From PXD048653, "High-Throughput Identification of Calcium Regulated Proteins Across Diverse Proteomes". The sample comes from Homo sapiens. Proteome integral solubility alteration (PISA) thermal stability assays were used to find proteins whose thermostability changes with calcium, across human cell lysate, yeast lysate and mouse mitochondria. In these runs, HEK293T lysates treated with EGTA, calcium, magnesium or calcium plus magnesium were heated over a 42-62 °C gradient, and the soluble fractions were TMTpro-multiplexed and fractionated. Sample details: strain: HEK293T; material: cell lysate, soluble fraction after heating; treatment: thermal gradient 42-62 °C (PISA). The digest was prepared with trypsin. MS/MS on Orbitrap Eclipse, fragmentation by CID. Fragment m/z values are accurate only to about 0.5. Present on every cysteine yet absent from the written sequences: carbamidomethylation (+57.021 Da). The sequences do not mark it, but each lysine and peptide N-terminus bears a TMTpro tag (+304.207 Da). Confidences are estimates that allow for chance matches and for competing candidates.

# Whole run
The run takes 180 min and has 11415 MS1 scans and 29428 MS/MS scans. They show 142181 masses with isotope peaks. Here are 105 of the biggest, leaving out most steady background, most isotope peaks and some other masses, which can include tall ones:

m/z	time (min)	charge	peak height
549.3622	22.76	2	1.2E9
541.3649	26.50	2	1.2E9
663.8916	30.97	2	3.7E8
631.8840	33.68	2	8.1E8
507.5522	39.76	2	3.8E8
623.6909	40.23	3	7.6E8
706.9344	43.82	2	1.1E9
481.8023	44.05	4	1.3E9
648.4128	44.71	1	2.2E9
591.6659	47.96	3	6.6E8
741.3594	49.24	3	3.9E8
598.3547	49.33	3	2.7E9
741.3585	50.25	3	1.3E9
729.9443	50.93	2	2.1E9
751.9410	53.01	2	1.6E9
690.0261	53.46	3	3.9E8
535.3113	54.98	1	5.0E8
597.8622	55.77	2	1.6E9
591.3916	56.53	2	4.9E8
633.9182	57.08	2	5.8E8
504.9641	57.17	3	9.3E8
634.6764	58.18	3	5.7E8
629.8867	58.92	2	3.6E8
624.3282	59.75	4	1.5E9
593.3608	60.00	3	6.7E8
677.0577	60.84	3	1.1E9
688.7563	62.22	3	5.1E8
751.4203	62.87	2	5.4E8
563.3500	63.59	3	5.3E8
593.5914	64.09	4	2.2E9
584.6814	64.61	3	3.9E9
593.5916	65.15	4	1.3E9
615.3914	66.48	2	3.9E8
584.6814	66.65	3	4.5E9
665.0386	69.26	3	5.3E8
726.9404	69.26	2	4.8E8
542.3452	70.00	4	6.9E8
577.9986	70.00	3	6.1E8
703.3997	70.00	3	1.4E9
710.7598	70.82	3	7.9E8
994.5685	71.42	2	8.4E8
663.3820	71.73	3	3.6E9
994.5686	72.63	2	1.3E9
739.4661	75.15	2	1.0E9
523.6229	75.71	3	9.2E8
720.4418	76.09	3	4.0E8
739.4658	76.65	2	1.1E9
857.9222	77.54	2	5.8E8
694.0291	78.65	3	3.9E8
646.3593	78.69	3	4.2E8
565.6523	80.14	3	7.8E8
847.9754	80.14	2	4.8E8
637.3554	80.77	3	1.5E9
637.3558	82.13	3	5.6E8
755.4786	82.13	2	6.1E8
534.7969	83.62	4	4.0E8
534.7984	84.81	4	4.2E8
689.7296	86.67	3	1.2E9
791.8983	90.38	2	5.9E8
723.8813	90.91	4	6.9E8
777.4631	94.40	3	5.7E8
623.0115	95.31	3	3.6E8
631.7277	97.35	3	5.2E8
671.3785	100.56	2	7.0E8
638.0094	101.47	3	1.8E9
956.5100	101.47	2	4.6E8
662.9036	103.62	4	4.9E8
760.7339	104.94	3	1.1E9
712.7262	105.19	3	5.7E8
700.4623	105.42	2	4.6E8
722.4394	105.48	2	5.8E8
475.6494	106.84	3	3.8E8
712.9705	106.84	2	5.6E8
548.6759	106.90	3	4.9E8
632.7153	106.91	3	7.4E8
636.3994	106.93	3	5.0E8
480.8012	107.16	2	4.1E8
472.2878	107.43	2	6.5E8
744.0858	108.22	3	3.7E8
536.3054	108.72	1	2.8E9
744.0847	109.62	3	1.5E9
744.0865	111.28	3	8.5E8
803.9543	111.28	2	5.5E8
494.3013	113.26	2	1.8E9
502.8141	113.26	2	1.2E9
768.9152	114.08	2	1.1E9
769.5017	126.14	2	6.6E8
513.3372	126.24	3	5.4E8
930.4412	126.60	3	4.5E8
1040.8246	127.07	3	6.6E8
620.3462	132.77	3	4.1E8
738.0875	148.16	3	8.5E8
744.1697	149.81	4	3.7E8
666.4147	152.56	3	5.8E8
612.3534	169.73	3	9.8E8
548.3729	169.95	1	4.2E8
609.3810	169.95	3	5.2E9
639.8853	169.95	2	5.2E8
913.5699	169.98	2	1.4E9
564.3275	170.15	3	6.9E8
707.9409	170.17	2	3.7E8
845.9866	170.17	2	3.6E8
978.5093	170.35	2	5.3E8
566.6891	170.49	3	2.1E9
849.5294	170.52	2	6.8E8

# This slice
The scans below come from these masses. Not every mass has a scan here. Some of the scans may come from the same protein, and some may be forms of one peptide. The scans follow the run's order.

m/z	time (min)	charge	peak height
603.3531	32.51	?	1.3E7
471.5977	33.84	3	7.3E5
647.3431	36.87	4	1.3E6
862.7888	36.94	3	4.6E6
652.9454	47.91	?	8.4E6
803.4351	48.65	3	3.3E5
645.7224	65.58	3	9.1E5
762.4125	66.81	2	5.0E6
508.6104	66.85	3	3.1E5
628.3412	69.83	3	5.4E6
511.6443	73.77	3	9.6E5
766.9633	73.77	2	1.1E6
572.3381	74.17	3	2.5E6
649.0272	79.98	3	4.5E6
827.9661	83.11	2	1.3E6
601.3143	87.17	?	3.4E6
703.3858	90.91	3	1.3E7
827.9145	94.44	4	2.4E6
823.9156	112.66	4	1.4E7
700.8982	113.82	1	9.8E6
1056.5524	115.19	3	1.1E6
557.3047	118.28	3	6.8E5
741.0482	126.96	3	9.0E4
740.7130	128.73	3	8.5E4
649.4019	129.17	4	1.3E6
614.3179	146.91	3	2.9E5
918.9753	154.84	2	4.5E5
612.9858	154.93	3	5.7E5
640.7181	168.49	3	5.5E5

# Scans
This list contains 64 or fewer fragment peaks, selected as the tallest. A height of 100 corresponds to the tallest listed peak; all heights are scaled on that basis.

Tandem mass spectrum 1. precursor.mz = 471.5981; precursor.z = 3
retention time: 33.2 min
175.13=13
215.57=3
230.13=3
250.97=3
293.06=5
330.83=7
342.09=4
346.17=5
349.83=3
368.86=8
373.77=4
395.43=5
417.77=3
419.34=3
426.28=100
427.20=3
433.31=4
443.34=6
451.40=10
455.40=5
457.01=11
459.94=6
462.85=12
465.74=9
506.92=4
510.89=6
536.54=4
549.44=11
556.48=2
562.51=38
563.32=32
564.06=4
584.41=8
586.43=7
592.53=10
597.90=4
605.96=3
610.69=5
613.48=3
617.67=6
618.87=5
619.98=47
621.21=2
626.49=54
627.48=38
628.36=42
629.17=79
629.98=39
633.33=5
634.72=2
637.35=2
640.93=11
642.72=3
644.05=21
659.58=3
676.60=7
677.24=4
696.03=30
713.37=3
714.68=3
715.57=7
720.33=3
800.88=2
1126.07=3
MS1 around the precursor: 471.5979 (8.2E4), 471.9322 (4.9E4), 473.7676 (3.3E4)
What each peak is: -
Top hit: unidentified

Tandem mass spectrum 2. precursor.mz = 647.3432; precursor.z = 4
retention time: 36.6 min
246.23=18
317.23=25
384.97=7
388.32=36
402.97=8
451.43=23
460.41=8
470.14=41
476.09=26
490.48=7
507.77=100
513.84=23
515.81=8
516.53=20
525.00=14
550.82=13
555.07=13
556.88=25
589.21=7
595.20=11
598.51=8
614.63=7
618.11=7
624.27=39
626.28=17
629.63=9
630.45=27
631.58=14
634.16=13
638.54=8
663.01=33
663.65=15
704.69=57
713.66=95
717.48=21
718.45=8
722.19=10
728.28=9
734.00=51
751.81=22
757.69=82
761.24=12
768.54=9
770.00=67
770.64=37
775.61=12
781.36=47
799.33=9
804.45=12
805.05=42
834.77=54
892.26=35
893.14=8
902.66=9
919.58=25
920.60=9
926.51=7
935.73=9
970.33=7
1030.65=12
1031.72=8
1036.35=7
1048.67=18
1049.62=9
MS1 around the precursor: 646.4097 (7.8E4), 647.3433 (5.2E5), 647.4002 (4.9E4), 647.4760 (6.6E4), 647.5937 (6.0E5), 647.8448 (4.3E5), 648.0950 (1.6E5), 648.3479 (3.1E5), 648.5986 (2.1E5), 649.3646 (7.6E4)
What each peak is:
y2: 246.23
y3: 317.23
y4: 388.32
y6: 630.45
y7: 717.48
y8++: 402.97
y9: 919.58
y9++: 460.41
y10: 1048.67
y10++: 525.00
b3++: 490.48
b4++: 555.07
b5++: 598.51
b6++: 663.01
b7++: 713.66
b8++: 770.00
b9++: 834.77
b10++: 892.26
b11++: 935.73
b13++: 1036.35
y9-H2O++: 451.43
y10-H2O++: 515.81
b11-H2O++: 926.51
b12-H2O++: 970.33
y5 or y10-NH3++: 516.53
y8 or y15++: 804.45
y6 M+1: 631.58
y7 M+1: 718.45
y9 M+1: 920.60
y10 M+1: 1049.62
Top hit: KIEESETIEDSSNQAAAR [confident, 99%]
Protein: Oxidation resistance protein 1 (OXR1, Q8N573)

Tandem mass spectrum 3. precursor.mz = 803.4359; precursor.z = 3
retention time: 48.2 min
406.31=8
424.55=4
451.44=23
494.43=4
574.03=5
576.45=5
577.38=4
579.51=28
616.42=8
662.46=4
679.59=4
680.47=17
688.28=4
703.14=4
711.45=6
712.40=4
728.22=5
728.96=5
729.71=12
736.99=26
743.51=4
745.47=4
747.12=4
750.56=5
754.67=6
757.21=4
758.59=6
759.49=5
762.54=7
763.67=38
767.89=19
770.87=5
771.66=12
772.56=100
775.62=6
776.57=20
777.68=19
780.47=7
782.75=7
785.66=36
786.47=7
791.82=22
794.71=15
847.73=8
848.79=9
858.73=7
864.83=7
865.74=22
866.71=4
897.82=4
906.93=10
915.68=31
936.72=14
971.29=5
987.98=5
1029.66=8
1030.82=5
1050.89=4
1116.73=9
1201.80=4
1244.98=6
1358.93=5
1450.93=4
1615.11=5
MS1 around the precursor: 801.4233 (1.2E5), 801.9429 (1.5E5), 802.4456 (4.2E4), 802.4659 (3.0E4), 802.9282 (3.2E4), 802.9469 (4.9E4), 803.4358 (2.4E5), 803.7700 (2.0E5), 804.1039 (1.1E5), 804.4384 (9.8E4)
What each peak is:
y1: 451.44
y2: 579.51
y3: 680.47
y4: 794.71
y5: 865.74
y6: 936.72
y7: 1050.89
b1: 406.31
b3: 616.42
b4: 729.71
b5: 858.73
b7: 1116.73
b8: 1244.98
b9: 1358.93
b10++: 736.99
b11++: 772.56
b12: 1615.11
b14++: 915.68
y3-H2O: 662.46
y5-H2O: 847.73
b11-H2O++: 763.67
y5 M+1: 866.71
Top hit: TPIIEEEQNNAANTQK [confident, 99%]
Protein: Oxidation resistance protein 1 (OXR1, Q8N573)

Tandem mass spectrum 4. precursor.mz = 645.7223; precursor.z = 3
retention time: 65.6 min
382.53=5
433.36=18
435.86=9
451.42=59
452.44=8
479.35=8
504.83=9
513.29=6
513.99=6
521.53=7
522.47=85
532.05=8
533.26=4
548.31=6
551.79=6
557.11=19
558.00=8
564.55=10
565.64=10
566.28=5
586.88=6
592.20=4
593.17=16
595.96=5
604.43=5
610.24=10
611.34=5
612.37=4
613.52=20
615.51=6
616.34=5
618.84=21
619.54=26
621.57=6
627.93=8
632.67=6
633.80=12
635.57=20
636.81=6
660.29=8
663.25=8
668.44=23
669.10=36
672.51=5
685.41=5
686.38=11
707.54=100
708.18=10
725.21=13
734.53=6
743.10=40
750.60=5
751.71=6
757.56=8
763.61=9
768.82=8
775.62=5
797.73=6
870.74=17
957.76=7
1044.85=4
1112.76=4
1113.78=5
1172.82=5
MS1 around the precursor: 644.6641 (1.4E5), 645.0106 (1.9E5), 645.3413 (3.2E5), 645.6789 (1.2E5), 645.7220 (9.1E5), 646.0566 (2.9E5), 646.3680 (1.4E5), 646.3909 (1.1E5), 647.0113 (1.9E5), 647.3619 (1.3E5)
What each peak is:
y1: 451.42
y2: 522.47
y3: 635.57
y4: 763.61
b1: 433.36
b4: 757.56
b5: 870.74
b5++: 435.86
b6: 957.76
b6++: 479.35
b8: 1172.82
b10++: 707.54
b11++: 743.10
a3: 615.51
y1 M+1: 452.44
Top hit: QPINISSQQLAK [confident, 99%]
Protein: Carbonic anhydrase 13 (CA13, Q8N1Q1)

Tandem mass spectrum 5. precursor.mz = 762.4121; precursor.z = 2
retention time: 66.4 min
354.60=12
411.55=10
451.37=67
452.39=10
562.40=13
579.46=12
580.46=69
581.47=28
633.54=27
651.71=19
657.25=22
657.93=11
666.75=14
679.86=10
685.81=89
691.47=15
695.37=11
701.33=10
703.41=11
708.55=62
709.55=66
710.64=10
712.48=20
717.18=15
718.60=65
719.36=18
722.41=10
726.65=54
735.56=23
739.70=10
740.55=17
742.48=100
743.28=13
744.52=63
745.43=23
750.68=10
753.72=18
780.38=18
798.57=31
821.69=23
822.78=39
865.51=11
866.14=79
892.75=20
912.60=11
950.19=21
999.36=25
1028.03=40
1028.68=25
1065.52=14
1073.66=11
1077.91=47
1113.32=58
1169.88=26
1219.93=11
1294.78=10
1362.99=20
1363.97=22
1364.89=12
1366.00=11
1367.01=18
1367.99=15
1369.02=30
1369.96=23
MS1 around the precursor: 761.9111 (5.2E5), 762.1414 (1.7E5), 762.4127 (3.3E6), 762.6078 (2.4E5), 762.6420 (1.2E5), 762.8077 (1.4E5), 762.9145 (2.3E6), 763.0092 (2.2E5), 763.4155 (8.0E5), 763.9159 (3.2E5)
What each peak is:
y1: 451.37
y2: 579.46
y3: 726.65
y5: 912.60
b4: 798.57
b6: 1073.66
y2-NH3: 562.40
y3-H2O: 708.55
b4-H2O: 780.38
precursor-H2O++: 753.72
y1 M+1: 452.39
Top hit: CFADFQK [fairly confident, 90%]
Protein: AN1-type zinc finger protein 3 (ZFAND3, Q9H8U3)

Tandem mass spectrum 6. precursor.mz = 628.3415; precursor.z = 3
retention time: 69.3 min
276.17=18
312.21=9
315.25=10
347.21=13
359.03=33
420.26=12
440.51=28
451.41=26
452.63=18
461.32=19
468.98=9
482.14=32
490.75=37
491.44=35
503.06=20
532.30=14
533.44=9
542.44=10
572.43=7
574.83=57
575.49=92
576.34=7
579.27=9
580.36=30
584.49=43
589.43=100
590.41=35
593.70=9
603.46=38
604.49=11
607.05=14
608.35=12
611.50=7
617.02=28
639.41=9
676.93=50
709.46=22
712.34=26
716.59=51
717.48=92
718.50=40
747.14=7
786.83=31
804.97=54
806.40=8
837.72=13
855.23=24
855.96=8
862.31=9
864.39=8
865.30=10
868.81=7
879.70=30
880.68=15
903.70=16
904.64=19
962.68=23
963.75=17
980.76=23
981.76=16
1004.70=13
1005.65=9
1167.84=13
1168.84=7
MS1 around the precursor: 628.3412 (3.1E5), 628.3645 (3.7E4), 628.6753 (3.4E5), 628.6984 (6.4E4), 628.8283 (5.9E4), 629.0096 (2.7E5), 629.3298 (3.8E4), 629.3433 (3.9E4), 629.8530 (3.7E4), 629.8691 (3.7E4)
What each peak is:
y2: 276.17
y3: 347.21
y4: 461.32
y5: 532.30
y6: 589.43
y7: 717.48
y8: 903.70
y9: 1004.70
y9++: 503.06
b3: 603.46
b4: 716.59
b5: 879.70
b6: 980.76
b10++: 712.34
b13++: 855.23
y6-NH3: 572.43
b6-H2O: 962.68
a3: 575.49
b4++ or y7++: 359.03
y6 M+1: 590.41
b3 M+1: 604.49
y7 M+1: 718.50
b5 M+1: 880.68
b6-H2O M+1: 963.75
b6 M+1: 981.76
y9 M+1: 1005.65
Top hit: GQIIYTWQGANATR [confident, 99%]
Protein: Scinderin (SCIN, Q9Y6U3)

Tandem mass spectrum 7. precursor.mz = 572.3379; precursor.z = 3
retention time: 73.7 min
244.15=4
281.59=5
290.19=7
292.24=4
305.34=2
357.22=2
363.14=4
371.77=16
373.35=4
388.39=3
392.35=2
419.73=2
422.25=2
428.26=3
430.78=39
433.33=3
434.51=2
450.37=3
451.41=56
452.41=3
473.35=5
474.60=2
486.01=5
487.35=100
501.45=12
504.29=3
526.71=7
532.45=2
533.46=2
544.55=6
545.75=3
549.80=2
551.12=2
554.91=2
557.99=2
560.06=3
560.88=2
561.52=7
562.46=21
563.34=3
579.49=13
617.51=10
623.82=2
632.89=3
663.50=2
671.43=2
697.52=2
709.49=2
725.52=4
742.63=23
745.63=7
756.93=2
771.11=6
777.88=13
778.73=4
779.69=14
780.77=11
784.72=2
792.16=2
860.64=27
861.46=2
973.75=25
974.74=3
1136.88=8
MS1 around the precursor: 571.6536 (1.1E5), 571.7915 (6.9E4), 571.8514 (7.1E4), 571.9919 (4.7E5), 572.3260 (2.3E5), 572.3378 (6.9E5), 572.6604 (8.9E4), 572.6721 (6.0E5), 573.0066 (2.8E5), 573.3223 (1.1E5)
What each peak is:
y1: 451.41
y2: 579.49
y3: 742.63
y3++: 371.77
y5++: 486.01
b1: 433.33
b3: 617.51
b4: 745.63
b4++: 373.35
b5: 860.64
b5++: 430.78
b6: 973.75
b6++: 487.35
b7: 1136.88
y2-H2O: 561.52
y2-NH3: 562.46
y3-NH3: 725.52
b7-H2O++: 560.06
y1 M+1: 452.41
y2-NH3 M+1: 563.34
b5 M+1: 861.46
b6 M+1: 974.74
Top hit: QALQDLYQK [confident, 99%]
Protein: Nonsense-mediated mRNA decay factor SMG7 (SMG7, Q92540)

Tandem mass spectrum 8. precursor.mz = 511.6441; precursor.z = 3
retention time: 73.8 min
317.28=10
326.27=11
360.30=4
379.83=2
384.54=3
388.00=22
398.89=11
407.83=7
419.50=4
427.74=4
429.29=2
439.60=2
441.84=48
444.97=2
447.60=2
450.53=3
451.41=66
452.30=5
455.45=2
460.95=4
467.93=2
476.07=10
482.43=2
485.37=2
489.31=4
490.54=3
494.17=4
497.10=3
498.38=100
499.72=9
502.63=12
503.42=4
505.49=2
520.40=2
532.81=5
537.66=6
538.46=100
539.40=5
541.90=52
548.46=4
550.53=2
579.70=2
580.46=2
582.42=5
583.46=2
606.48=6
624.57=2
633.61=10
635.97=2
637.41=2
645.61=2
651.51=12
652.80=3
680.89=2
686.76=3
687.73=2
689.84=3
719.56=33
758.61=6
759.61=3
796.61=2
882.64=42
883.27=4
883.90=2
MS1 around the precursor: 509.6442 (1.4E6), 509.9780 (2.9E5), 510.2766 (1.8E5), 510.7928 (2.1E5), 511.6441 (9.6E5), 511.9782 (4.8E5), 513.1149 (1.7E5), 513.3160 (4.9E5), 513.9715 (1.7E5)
What each peak is:
y1: 451.41
y2: 538.46
y3: 651.51
y3++: 326.27
y4++: 407.83
b3: 606.48
b4: 719.56
b4++: 360.30
b5: 882.64
b5++: 441.84
b6++: 498.38
b7++: 541.90
y2-H2O: 520.40
y3-H2O: 633.61
y4-H2O++: 398.89
y1 M+1: 452.30
y2 M+1: 539.40
Top hit: VSDIYLSK [confident, 99%]
Protein: Probable E3 ubiquitin-protein ligase HECTD4 (HECTD4, Q9Y4D8)

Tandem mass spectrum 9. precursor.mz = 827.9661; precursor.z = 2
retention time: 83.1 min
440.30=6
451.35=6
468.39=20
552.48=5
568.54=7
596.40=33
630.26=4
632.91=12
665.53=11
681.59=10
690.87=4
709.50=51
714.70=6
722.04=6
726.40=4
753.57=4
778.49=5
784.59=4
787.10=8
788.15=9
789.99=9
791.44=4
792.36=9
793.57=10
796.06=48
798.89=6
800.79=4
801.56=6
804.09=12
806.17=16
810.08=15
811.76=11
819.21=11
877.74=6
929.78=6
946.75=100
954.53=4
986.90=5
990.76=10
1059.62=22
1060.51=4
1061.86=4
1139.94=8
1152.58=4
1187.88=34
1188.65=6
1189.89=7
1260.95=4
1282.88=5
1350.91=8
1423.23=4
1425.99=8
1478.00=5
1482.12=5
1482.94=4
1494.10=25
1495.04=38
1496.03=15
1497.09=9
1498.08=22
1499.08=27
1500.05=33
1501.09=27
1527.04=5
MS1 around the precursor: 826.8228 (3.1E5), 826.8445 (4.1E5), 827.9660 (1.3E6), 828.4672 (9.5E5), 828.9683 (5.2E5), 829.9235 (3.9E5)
What each peak is:
y6: 665.53
y9: 946.75
y10: 1059.62
y11: 1187.88
b1: 468.39
b2: 596.40
b3: 709.50
b5: 877.74
b6: 990.76
b7: 1061.86
b8: 1189.89
b9: 1260.95
a1: 440.30
a2: 568.54
a3: 681.59
precursor-H2O++: 819.21
y10 M+1: 1060.51
Top hit: YQIPALAQAGYR [confident, 99%]
Protein: Bifunctional epoxide hydrolase 2 (EPHX2, P34913)

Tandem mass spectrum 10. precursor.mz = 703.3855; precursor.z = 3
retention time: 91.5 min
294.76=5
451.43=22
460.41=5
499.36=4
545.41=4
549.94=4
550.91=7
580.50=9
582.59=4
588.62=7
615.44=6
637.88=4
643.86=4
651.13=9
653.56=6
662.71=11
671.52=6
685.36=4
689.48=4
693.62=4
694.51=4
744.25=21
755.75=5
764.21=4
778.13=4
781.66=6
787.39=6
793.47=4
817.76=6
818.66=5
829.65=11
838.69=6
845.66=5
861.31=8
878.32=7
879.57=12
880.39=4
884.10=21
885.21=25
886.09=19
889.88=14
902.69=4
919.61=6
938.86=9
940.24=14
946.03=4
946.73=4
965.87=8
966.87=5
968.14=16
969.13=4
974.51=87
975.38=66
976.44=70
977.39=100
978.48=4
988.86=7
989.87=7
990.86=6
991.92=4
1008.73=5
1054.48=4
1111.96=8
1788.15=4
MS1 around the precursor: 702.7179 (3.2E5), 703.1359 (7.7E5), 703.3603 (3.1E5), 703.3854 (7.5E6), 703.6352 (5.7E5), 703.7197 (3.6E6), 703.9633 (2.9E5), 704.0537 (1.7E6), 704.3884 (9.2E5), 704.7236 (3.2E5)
What each peak is:
y1: 451.43
y2: 580.50
y3: 693.62
y4: 879.57
y5: 1008.73
y10++: 764.21
y11++: 845.66
b2: 582.59
b3: 653.56
b5: 781.66
b7++: 550.91
b8++: 615.44
b11++: 829.65
y4 M+1: 880.39
Top hit: NYAGAYREWLEK [fairly confident, 90%]
Protein: Thiosulfate:glutathione sulfurtransferase (TSTD1, Q8NFU3)

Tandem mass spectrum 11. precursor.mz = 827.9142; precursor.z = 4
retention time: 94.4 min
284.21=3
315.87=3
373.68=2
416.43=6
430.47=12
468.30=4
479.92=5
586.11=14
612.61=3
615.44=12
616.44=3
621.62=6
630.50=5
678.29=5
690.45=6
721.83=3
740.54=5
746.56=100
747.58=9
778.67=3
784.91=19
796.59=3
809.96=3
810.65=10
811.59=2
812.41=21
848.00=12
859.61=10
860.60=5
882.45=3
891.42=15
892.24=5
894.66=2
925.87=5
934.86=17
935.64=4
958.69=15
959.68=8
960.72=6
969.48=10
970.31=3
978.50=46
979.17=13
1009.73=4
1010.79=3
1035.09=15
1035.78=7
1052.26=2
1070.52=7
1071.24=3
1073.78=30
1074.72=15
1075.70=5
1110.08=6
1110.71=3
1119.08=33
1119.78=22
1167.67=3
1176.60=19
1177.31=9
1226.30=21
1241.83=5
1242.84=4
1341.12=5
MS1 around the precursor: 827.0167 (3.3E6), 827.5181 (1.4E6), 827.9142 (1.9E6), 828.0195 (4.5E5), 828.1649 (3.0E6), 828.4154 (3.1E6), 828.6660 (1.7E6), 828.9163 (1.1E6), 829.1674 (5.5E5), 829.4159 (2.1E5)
What each peak is:
y5: 630.50
y5++: 315.87
y16++: 891.42
y17++: 934.86
b1: 468.30
b2: 615.44
b3: 746.56
b4: 859.61
b4++: 430.47
b5: 958.69
b6: 1073.78
b7++: 586.11
b8: 1241.83
y5-H2O: 612.61
b2 M+1: 616.44
b3 M+1: 747.58
b4 M+1: 860.60
b5 M+1: 959.68
b8 M+1: 1242.84
Top hit: YM(ox)MIVDPAISSSGPAGSYRPYDEGLRR [tentative, 55%] / YMM(ox)IVDPAISSSGPAGSYRPYDEGLRR [doubtful, 30%]
The peaks do not settle the modification site.
Protein: Lysosomal alpha-glucosidase (GAA, P10253)

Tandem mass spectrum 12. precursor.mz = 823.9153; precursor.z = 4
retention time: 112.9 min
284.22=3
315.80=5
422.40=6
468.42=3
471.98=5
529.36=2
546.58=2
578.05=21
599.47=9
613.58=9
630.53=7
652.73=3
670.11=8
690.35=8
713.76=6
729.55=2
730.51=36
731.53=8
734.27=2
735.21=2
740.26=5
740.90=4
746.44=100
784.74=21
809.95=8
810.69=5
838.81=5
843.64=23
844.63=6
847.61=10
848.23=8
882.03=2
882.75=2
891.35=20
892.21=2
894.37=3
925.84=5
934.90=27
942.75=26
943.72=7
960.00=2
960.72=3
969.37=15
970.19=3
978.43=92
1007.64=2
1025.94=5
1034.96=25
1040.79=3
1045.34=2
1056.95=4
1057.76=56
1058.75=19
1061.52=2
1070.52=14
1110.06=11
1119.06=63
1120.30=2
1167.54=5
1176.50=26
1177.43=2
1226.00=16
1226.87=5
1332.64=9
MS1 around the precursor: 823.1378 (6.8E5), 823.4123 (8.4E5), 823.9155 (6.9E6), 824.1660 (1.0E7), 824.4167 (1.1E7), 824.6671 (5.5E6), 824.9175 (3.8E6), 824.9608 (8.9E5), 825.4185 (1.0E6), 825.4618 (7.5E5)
What each peak is:
y5: 630.53
y15++: 847.61
y16++: 891.35
y17++: 934.90
y18++: 978.43
y19++: 1034.96
y20++: 1070.52
y21++: 1119.06
y21+++: 746.44
y22++: 1176.50
y22+++: 784.74
y23++: 1226.00
b1: 468.42
b2: 599.47
b3: 730.51
b4: 843.64
b5: 942.75
b6: 1057.76
b7++: 578.05
b22++: 1332.64
y18-H2O++: 969.37
y5-NH3 or b8++: 613.58
b3 M+1: 731.53
b4 M+1: 844.63
b5 M+1: 943.72
b6 M+1: 1058.75
Top hit: YMMIVDPAISSSGPAGSYRPYDEGLRR [confident, 99%]
Protein: Lysosomal alpha-glucosidase (GAA, P10253)

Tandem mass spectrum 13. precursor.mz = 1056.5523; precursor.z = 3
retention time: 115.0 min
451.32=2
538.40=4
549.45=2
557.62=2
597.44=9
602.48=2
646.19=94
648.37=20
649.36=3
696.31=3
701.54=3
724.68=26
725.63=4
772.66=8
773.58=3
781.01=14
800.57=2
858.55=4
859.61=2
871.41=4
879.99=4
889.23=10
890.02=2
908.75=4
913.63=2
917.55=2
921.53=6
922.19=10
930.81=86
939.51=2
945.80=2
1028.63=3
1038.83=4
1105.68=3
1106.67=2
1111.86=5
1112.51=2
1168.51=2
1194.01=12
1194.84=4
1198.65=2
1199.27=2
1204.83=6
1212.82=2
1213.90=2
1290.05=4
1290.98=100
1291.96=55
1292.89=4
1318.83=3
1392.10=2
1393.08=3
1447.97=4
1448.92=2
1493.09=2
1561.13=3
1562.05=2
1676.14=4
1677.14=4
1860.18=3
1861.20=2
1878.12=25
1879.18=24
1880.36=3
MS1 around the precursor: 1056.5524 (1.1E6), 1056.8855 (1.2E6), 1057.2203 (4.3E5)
What each peak is:
y1: 451.32
y2: 538.40
y3: 701.54
y4: 772.66
y8: 1194.01
y8++: 597.44
y9: 1290.98
y9++: 646.19
y10: 1392.10
y11: 1493.09
b2: 549.45
b3: 648.37
b5: 858.55
b6: 945.80
b7: 1105.68
b8: 1204.83
b9: 1318.83
b10: 1447.97
b10++: 724.68
b11: 1561.13
b11++: 781.01
b12: 1676.14
b13++: 889.23
b14: 1878.12
b14-H2O: 1860.18
b14-H2O++: 930.81
b3 M+1: 649.36
y4 M+1: 773.58
b5 M+1: 859.61
b7 M+1: 1106.67
y8 M+1: 1194.84
y9 M+1: 1291.96
b10 M+1: 1448.92
b11 M+1: 1562.05
b12 M+1: 1677.14
b14-H2O M+1: 1861.20
b14 M+1: 1879.18
Top hit: EDVPLSCVNEIDTTPPPQVAYSK [confident, 99%]
Protein: Histone-lysine N-methyltransferase SETDB1 (SETDB1, Q15047)

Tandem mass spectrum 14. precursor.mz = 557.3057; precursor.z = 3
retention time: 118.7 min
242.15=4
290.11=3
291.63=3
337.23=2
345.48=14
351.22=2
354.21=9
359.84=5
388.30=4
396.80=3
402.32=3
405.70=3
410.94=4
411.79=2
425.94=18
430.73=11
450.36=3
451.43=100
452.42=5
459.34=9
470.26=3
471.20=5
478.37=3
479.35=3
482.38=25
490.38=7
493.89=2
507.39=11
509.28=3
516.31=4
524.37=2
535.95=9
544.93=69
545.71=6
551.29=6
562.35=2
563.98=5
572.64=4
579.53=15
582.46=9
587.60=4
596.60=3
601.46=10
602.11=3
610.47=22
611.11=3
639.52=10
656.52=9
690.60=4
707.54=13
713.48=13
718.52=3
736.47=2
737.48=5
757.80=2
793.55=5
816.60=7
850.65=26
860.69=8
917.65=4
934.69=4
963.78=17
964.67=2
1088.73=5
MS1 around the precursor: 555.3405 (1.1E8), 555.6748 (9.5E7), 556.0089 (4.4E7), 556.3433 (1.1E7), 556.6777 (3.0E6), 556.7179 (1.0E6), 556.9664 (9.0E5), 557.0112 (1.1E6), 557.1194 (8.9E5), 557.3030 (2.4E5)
What each peak is:
y1: 451.43
y2: 582.46
y3: 639.52
b3: 656.52
b4: 713.48
b5: 860.69
b5++: 430.73
b6: 917.65
b6++: 459.34
b8: 1088.73
b8++: 544.93
y4-NH3: 736.47
y5-NH3: 793.55
b7-H2O++: 507.39
b8-H2O++: 535.95
b9-H2O++ or y9-NH3++: 601.46
Top hit: FGFGFGNGMK [confident, 99%]
Protein: A-kinase anchor protein 8-like (AKAP8L, Q9ULX6)

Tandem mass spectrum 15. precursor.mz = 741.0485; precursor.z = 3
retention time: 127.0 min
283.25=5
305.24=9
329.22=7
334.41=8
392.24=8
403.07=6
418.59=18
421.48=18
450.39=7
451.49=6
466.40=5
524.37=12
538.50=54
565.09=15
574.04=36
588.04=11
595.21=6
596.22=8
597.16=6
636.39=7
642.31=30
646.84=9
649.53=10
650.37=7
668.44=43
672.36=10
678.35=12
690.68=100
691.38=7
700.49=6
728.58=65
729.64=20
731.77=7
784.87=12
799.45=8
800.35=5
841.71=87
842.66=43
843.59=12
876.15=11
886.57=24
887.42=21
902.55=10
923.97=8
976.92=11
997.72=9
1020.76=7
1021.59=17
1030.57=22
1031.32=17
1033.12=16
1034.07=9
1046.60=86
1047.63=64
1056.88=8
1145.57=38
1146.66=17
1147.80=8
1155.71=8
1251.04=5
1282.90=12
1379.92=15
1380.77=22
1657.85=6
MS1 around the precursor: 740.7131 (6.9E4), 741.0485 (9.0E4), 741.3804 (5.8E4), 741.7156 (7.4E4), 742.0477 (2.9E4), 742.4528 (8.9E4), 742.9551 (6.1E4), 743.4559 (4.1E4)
What each peak is:
y5: 636.39
y6: 799.45
y7: 886.57
y8: 1046.60
y9: 1145.57
y10: 1282.90
y11: 1379.92
y11++: 690.68
b1: 418.59
b3: 728.58
b4: 841.71
b4++: 421.48
b6++: 538.50
b7++: 588.04
a3: 700.49
b3 M+1: 729.64
b4 M+1: 842.66
y8 M+1: 1047.63
y9 M+1: 1146.66
Top hit: LFYLPHVCSYTCLSR with an M+1 precursor [confident, 99%]
Protein: Histone-lysine N-methyltransferase SETDB1 (SETDB1, Q15047)

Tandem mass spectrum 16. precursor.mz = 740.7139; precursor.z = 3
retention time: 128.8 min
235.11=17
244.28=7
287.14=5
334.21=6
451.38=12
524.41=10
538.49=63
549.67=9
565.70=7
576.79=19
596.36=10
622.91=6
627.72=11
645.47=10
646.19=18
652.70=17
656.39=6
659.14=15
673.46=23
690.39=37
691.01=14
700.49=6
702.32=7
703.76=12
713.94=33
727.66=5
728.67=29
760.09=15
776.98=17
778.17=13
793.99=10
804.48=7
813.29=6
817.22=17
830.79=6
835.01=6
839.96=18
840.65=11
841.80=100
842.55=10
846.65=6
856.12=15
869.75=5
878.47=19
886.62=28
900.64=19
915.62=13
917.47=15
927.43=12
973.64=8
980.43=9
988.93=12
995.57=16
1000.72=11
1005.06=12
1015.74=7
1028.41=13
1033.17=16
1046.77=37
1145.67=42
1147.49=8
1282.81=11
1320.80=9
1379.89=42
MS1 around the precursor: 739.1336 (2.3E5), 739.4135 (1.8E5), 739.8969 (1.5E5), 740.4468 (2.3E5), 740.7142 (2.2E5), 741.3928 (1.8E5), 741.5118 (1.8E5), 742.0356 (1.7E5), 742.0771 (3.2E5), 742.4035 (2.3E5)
What each peak is:
y7: 886.62
y8: 1046.77
y9: 1145.67
y10: 1282.81
y11: 1379.89
y11++: 690.39
b2: 565.70
b3: 728.67
b4: 841.80
b6++: 538.49
b13++: 980.43
y2-H2O: 244.28
y7-NH3: 869.75
b8-H2O++: 659.14
a3: 700.49
Top hit: LFYLPHVCSYTCLSR [fairly confident, 85%]
Protein: Histone-lysine N-methyltransferase SETDB1 (SETDB1, Q15047)

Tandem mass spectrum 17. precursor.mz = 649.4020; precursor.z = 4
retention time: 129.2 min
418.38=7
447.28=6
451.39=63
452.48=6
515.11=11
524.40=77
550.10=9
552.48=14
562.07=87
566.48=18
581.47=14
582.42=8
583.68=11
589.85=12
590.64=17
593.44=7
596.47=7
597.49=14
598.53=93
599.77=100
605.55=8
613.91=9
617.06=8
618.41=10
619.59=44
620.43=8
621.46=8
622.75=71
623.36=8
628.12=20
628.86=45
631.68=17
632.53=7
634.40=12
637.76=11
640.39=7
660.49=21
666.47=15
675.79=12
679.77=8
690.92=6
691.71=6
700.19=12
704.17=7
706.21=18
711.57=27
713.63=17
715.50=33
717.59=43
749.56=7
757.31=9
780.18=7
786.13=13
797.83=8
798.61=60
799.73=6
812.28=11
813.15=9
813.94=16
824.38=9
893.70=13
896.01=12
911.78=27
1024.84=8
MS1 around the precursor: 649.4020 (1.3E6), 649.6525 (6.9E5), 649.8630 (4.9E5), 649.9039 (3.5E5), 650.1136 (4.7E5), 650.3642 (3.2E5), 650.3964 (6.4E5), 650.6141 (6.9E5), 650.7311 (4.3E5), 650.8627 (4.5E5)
What each peak is:
y1: 451.39
y2: 598.53
y3: 711.57
y4: 798.61
y5: 911.78
y6: 1024.84
y9++: 679.77
b8++: 717.59
b9++: 786.13
b9+++: 524.40
b10+++: 562.07
b11+++: 599.77
b12+++: 628.86
b14+++: 715.50
y5-H2O: 893.70
y7++ or y2-NH3: 581.47
b6++ or b3: 619.59
y1 M+1: 452.48
y4 M+1: 799.73
Top hit: VSQGKEPVHLLSLFK [confident, 99%]
Protein: Scinderin (SCIN, Q9Y6U3)

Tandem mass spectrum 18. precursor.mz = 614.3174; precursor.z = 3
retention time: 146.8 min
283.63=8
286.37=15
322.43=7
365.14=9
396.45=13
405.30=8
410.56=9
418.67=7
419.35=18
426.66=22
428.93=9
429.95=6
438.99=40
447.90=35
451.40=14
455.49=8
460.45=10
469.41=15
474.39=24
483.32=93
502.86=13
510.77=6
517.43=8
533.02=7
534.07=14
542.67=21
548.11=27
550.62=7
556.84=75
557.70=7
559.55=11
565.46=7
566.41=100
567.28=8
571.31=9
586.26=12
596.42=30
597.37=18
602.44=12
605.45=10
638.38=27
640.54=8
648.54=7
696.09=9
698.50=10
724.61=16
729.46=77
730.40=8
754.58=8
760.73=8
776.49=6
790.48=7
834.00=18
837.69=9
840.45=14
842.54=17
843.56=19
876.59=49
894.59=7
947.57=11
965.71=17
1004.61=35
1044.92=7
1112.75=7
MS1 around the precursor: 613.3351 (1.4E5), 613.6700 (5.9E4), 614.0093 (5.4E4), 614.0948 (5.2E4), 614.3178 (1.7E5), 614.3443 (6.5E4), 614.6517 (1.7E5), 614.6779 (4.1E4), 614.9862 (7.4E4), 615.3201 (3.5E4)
What each peak is:
y2: 322.43
y3: 469.41
y4: 566.41
y5: 729.46
y6: 876.59
y6++: 438.99
y7: 947.57
y8: 1004.61
y8++: 502.86
y9++: 559.55
b2: 596.42
b3: 724.61
b4: 837.69
b5: 894.59
b5++: 447.90
b6: 965.71
b6++: 483.32
b7: 1112.75
b7++: 556.84
b8++: 638.38
b10++: 760.73
b11++: 834.00
y3-H2O: 451.40
b7-H2O++: 548.11
y7++ or b6-H2O++: 474.39
y4 M+1: 567.28
y5 M+1: 730.40
Top hit: W(kyn)TQLGAFYPFM(ox)R [fairly confident, 85%]
Protein: Lysosomal alpha-glucosidase (GAA, P10253)

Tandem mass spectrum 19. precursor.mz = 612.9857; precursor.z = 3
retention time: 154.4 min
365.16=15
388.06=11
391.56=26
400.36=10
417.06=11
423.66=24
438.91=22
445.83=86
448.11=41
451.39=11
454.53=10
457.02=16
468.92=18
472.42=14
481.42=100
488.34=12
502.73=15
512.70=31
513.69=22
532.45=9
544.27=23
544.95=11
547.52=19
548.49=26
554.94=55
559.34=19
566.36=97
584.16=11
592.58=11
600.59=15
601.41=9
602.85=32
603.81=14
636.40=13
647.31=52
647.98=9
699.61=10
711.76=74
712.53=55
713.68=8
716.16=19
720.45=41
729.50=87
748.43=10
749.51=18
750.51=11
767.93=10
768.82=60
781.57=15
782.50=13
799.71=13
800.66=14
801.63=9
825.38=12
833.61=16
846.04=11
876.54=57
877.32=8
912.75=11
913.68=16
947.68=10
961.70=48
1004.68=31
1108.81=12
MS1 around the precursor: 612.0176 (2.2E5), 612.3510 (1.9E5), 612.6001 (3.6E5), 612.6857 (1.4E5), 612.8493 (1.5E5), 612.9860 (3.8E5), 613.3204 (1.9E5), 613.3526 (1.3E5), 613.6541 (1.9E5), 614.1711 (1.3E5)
Against scan 18, this peptide measures about 4.00 Da lighter. The peaks in common include scan 18's y4, y5, y6, y6++, y7, y8 and y9++. Shifted by that mass, divided by the ion's charge: that scan's b3 to 720.45, b4 to 833.61, b6 to 961.70, b6++ to 481.42, b7 to 1108.81.
What each peak is:
y4: 566.36
y5: 729.50
y6: 876.54
y6++: 438.91
y7: 947.68
y8: 1004.68
y9++: 559.34
b3: 720.45
b4: 833.61
b6: 961.70
b6++: 481.42
b7: 1108.81
b7++: 554.94
b8++: 636.40
b6-H2O++: 472.42
Top hit: WTQLGAFYPFM(ox)R [confident, 99%]
Protein: Lysosomal alpha-glucosidase (GAA, P10253)

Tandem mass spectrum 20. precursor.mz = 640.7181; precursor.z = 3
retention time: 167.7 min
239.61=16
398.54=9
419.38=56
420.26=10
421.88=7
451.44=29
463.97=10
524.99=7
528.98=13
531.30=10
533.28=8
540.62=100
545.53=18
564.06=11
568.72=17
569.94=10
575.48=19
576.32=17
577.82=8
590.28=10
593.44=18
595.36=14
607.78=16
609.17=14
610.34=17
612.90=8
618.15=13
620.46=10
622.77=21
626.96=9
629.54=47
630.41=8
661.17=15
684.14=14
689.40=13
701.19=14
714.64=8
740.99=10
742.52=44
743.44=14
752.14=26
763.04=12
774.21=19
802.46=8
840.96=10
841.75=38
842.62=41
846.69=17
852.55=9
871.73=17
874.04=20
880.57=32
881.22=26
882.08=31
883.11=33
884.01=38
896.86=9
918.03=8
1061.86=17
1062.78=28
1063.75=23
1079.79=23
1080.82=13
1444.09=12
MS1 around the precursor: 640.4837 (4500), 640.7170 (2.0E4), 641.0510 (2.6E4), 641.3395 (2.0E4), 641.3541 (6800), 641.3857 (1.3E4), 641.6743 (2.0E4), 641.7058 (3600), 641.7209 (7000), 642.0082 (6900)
What each peak is:
y4: 593.44
y8: 1079.79
y8++: 540.62
y9++: 590.28
b1: 419.38
b3: 629.54
b4: 742.52
b5: 841.75
y4-H2O: 575.48
a4: 714.64
b1 M+1: 420.26
b3 M+1: 630.41
b4 M+1: 743.44
y8 M+1: 1080.82
Top hit: NPLLVPLLYDFRR [confident, 98%]
Protein: Histone-lysine N-methyltransferase SETDB1 (SETDB1, Q15047)

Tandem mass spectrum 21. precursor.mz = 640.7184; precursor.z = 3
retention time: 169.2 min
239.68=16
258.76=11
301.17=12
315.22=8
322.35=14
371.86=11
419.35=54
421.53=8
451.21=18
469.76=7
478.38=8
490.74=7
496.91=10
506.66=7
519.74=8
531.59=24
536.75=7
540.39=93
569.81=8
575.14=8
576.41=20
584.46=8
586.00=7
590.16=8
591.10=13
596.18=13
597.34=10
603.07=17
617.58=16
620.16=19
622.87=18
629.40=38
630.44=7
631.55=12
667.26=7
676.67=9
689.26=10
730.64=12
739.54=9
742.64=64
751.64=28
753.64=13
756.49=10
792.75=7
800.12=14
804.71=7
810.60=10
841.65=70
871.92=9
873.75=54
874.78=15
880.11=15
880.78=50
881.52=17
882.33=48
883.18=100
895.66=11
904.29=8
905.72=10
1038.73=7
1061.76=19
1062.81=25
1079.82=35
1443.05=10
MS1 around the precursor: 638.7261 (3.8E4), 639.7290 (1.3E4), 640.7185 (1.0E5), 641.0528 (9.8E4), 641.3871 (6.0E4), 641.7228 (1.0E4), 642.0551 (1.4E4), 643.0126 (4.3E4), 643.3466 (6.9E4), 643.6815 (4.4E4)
Same precursor as scan 20, but 2 min later. The peaks in common include that scan's b1, b3, b4, b5, y8, y8++ and y9++.
What each peak is:
y3: 478.38
y3++: 239.68
y5: 756.49
y8: 1079.82
y8++: 540.39
y9++: 590.16
y12++: 751.64
b1: 419.35
b2++: 258.76
b3: 629.40
b4: 742.64
b4++: 371.86
b5: 841.65
b5++: 421.53
b6++: 469.76
b10: 1443.05
b12++: 873.75
y4-NH3: 576.41
y5-NH3: 739.54
y8-H2O++: 531.59
b3 M+1: 630.44
Top hit: NPLLVPLLYDFRR [confident, 99%]
Protein: Histone-lysine N-methyltransferase SETDB1 (SETDB1, Q15047)

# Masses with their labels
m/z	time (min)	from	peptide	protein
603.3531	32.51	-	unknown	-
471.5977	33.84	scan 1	unknown	-
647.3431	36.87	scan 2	KIEESETIEDSSNQAAAR	OXR1
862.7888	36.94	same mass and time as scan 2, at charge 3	KIEESETIEDSSNQAAAR	OXR1
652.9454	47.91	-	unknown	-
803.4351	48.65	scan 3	TPIIEEEQNNAANTQK	OXR1
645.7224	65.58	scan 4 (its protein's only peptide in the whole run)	QPINISSQQLAK	CA13 (rests on one peptide)
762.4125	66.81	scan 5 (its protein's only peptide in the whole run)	CFADFQK	ZFAND3 (rests on one peptide)
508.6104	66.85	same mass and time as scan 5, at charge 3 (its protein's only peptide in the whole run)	CFADFQK	ZFAND3 (rests on one peptide)
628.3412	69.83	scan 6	GQIIYTWQGANATR	SCIN
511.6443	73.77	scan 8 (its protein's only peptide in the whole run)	VSDIYLSK	HECTD4 (rests on one peptide)
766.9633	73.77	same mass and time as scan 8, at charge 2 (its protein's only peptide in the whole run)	VSDIYLSK	HECTD4 (rests on one peptide)
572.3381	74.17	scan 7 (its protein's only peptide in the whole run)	QALQDLYQK	SMG7 (rests on one peptide)
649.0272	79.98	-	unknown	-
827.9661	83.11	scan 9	YQIPALAQAGYR	EPHX2
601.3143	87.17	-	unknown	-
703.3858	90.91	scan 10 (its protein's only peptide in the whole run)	NYAGAYREWLEK	TSTD1 (rests on one peptide)
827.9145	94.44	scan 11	YM(ox)MIVDPAISSSGPAGSYRPYDEGLRR (site uncertain)	GAA
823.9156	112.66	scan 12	YMMIVDPAISSSGPAGSYRPYDEGLRR	GAA
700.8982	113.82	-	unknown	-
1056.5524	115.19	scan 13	EDVPLSCVNEIDTTPPPQVAYSK	SETDB1
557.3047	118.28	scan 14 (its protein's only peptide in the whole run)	FGFGFGNGMK	AKAP8L (rests on one peptide)
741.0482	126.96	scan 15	LFYLPHVCSYTCLSR with an M+1 precursor	SETDB1
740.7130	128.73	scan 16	LFYLPHVCSYTCLSR	SETDB1
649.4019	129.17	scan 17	VSQGKEPVHLLSLFK	SCIN
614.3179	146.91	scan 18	W(kyn)TQLGAFYPFM(ox)R	GAA
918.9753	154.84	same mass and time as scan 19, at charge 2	WTQLGAFYPFM(ox)R	GAA
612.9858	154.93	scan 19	WTQLGAFYPFM(ox)R	GAA
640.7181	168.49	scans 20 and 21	NPLLVPLLYDFRR	SETDB1

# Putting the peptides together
- Scans 2 and 3: 2 peptides of Oxidation resistance protein 1 (OXR1, Q8N573). These scans cover residues 45-60 and 633-650 of its 874 residues.
- Scans 6 and 17: 2 peptides of Scinderin (SCIN, Q9Y6U3). These scans cover residues 434-447 and 473-487 of its 715 residues.
- Scans 11, 12, 18 and 19: 2 peptides of Lysosomal alpha-glucosidase (GAA, P10253). These scans cover residues 438-464 and 661-672 of its 952 residues.
- Scans 13, 15, 16, 20 and 21: 3 peptides of Histone-lysine N-methyltransferase SETDB1 (SETDB1, Q15047). These scans cover residues 571-585, 598-610 and 687-709 of its 1291 residues.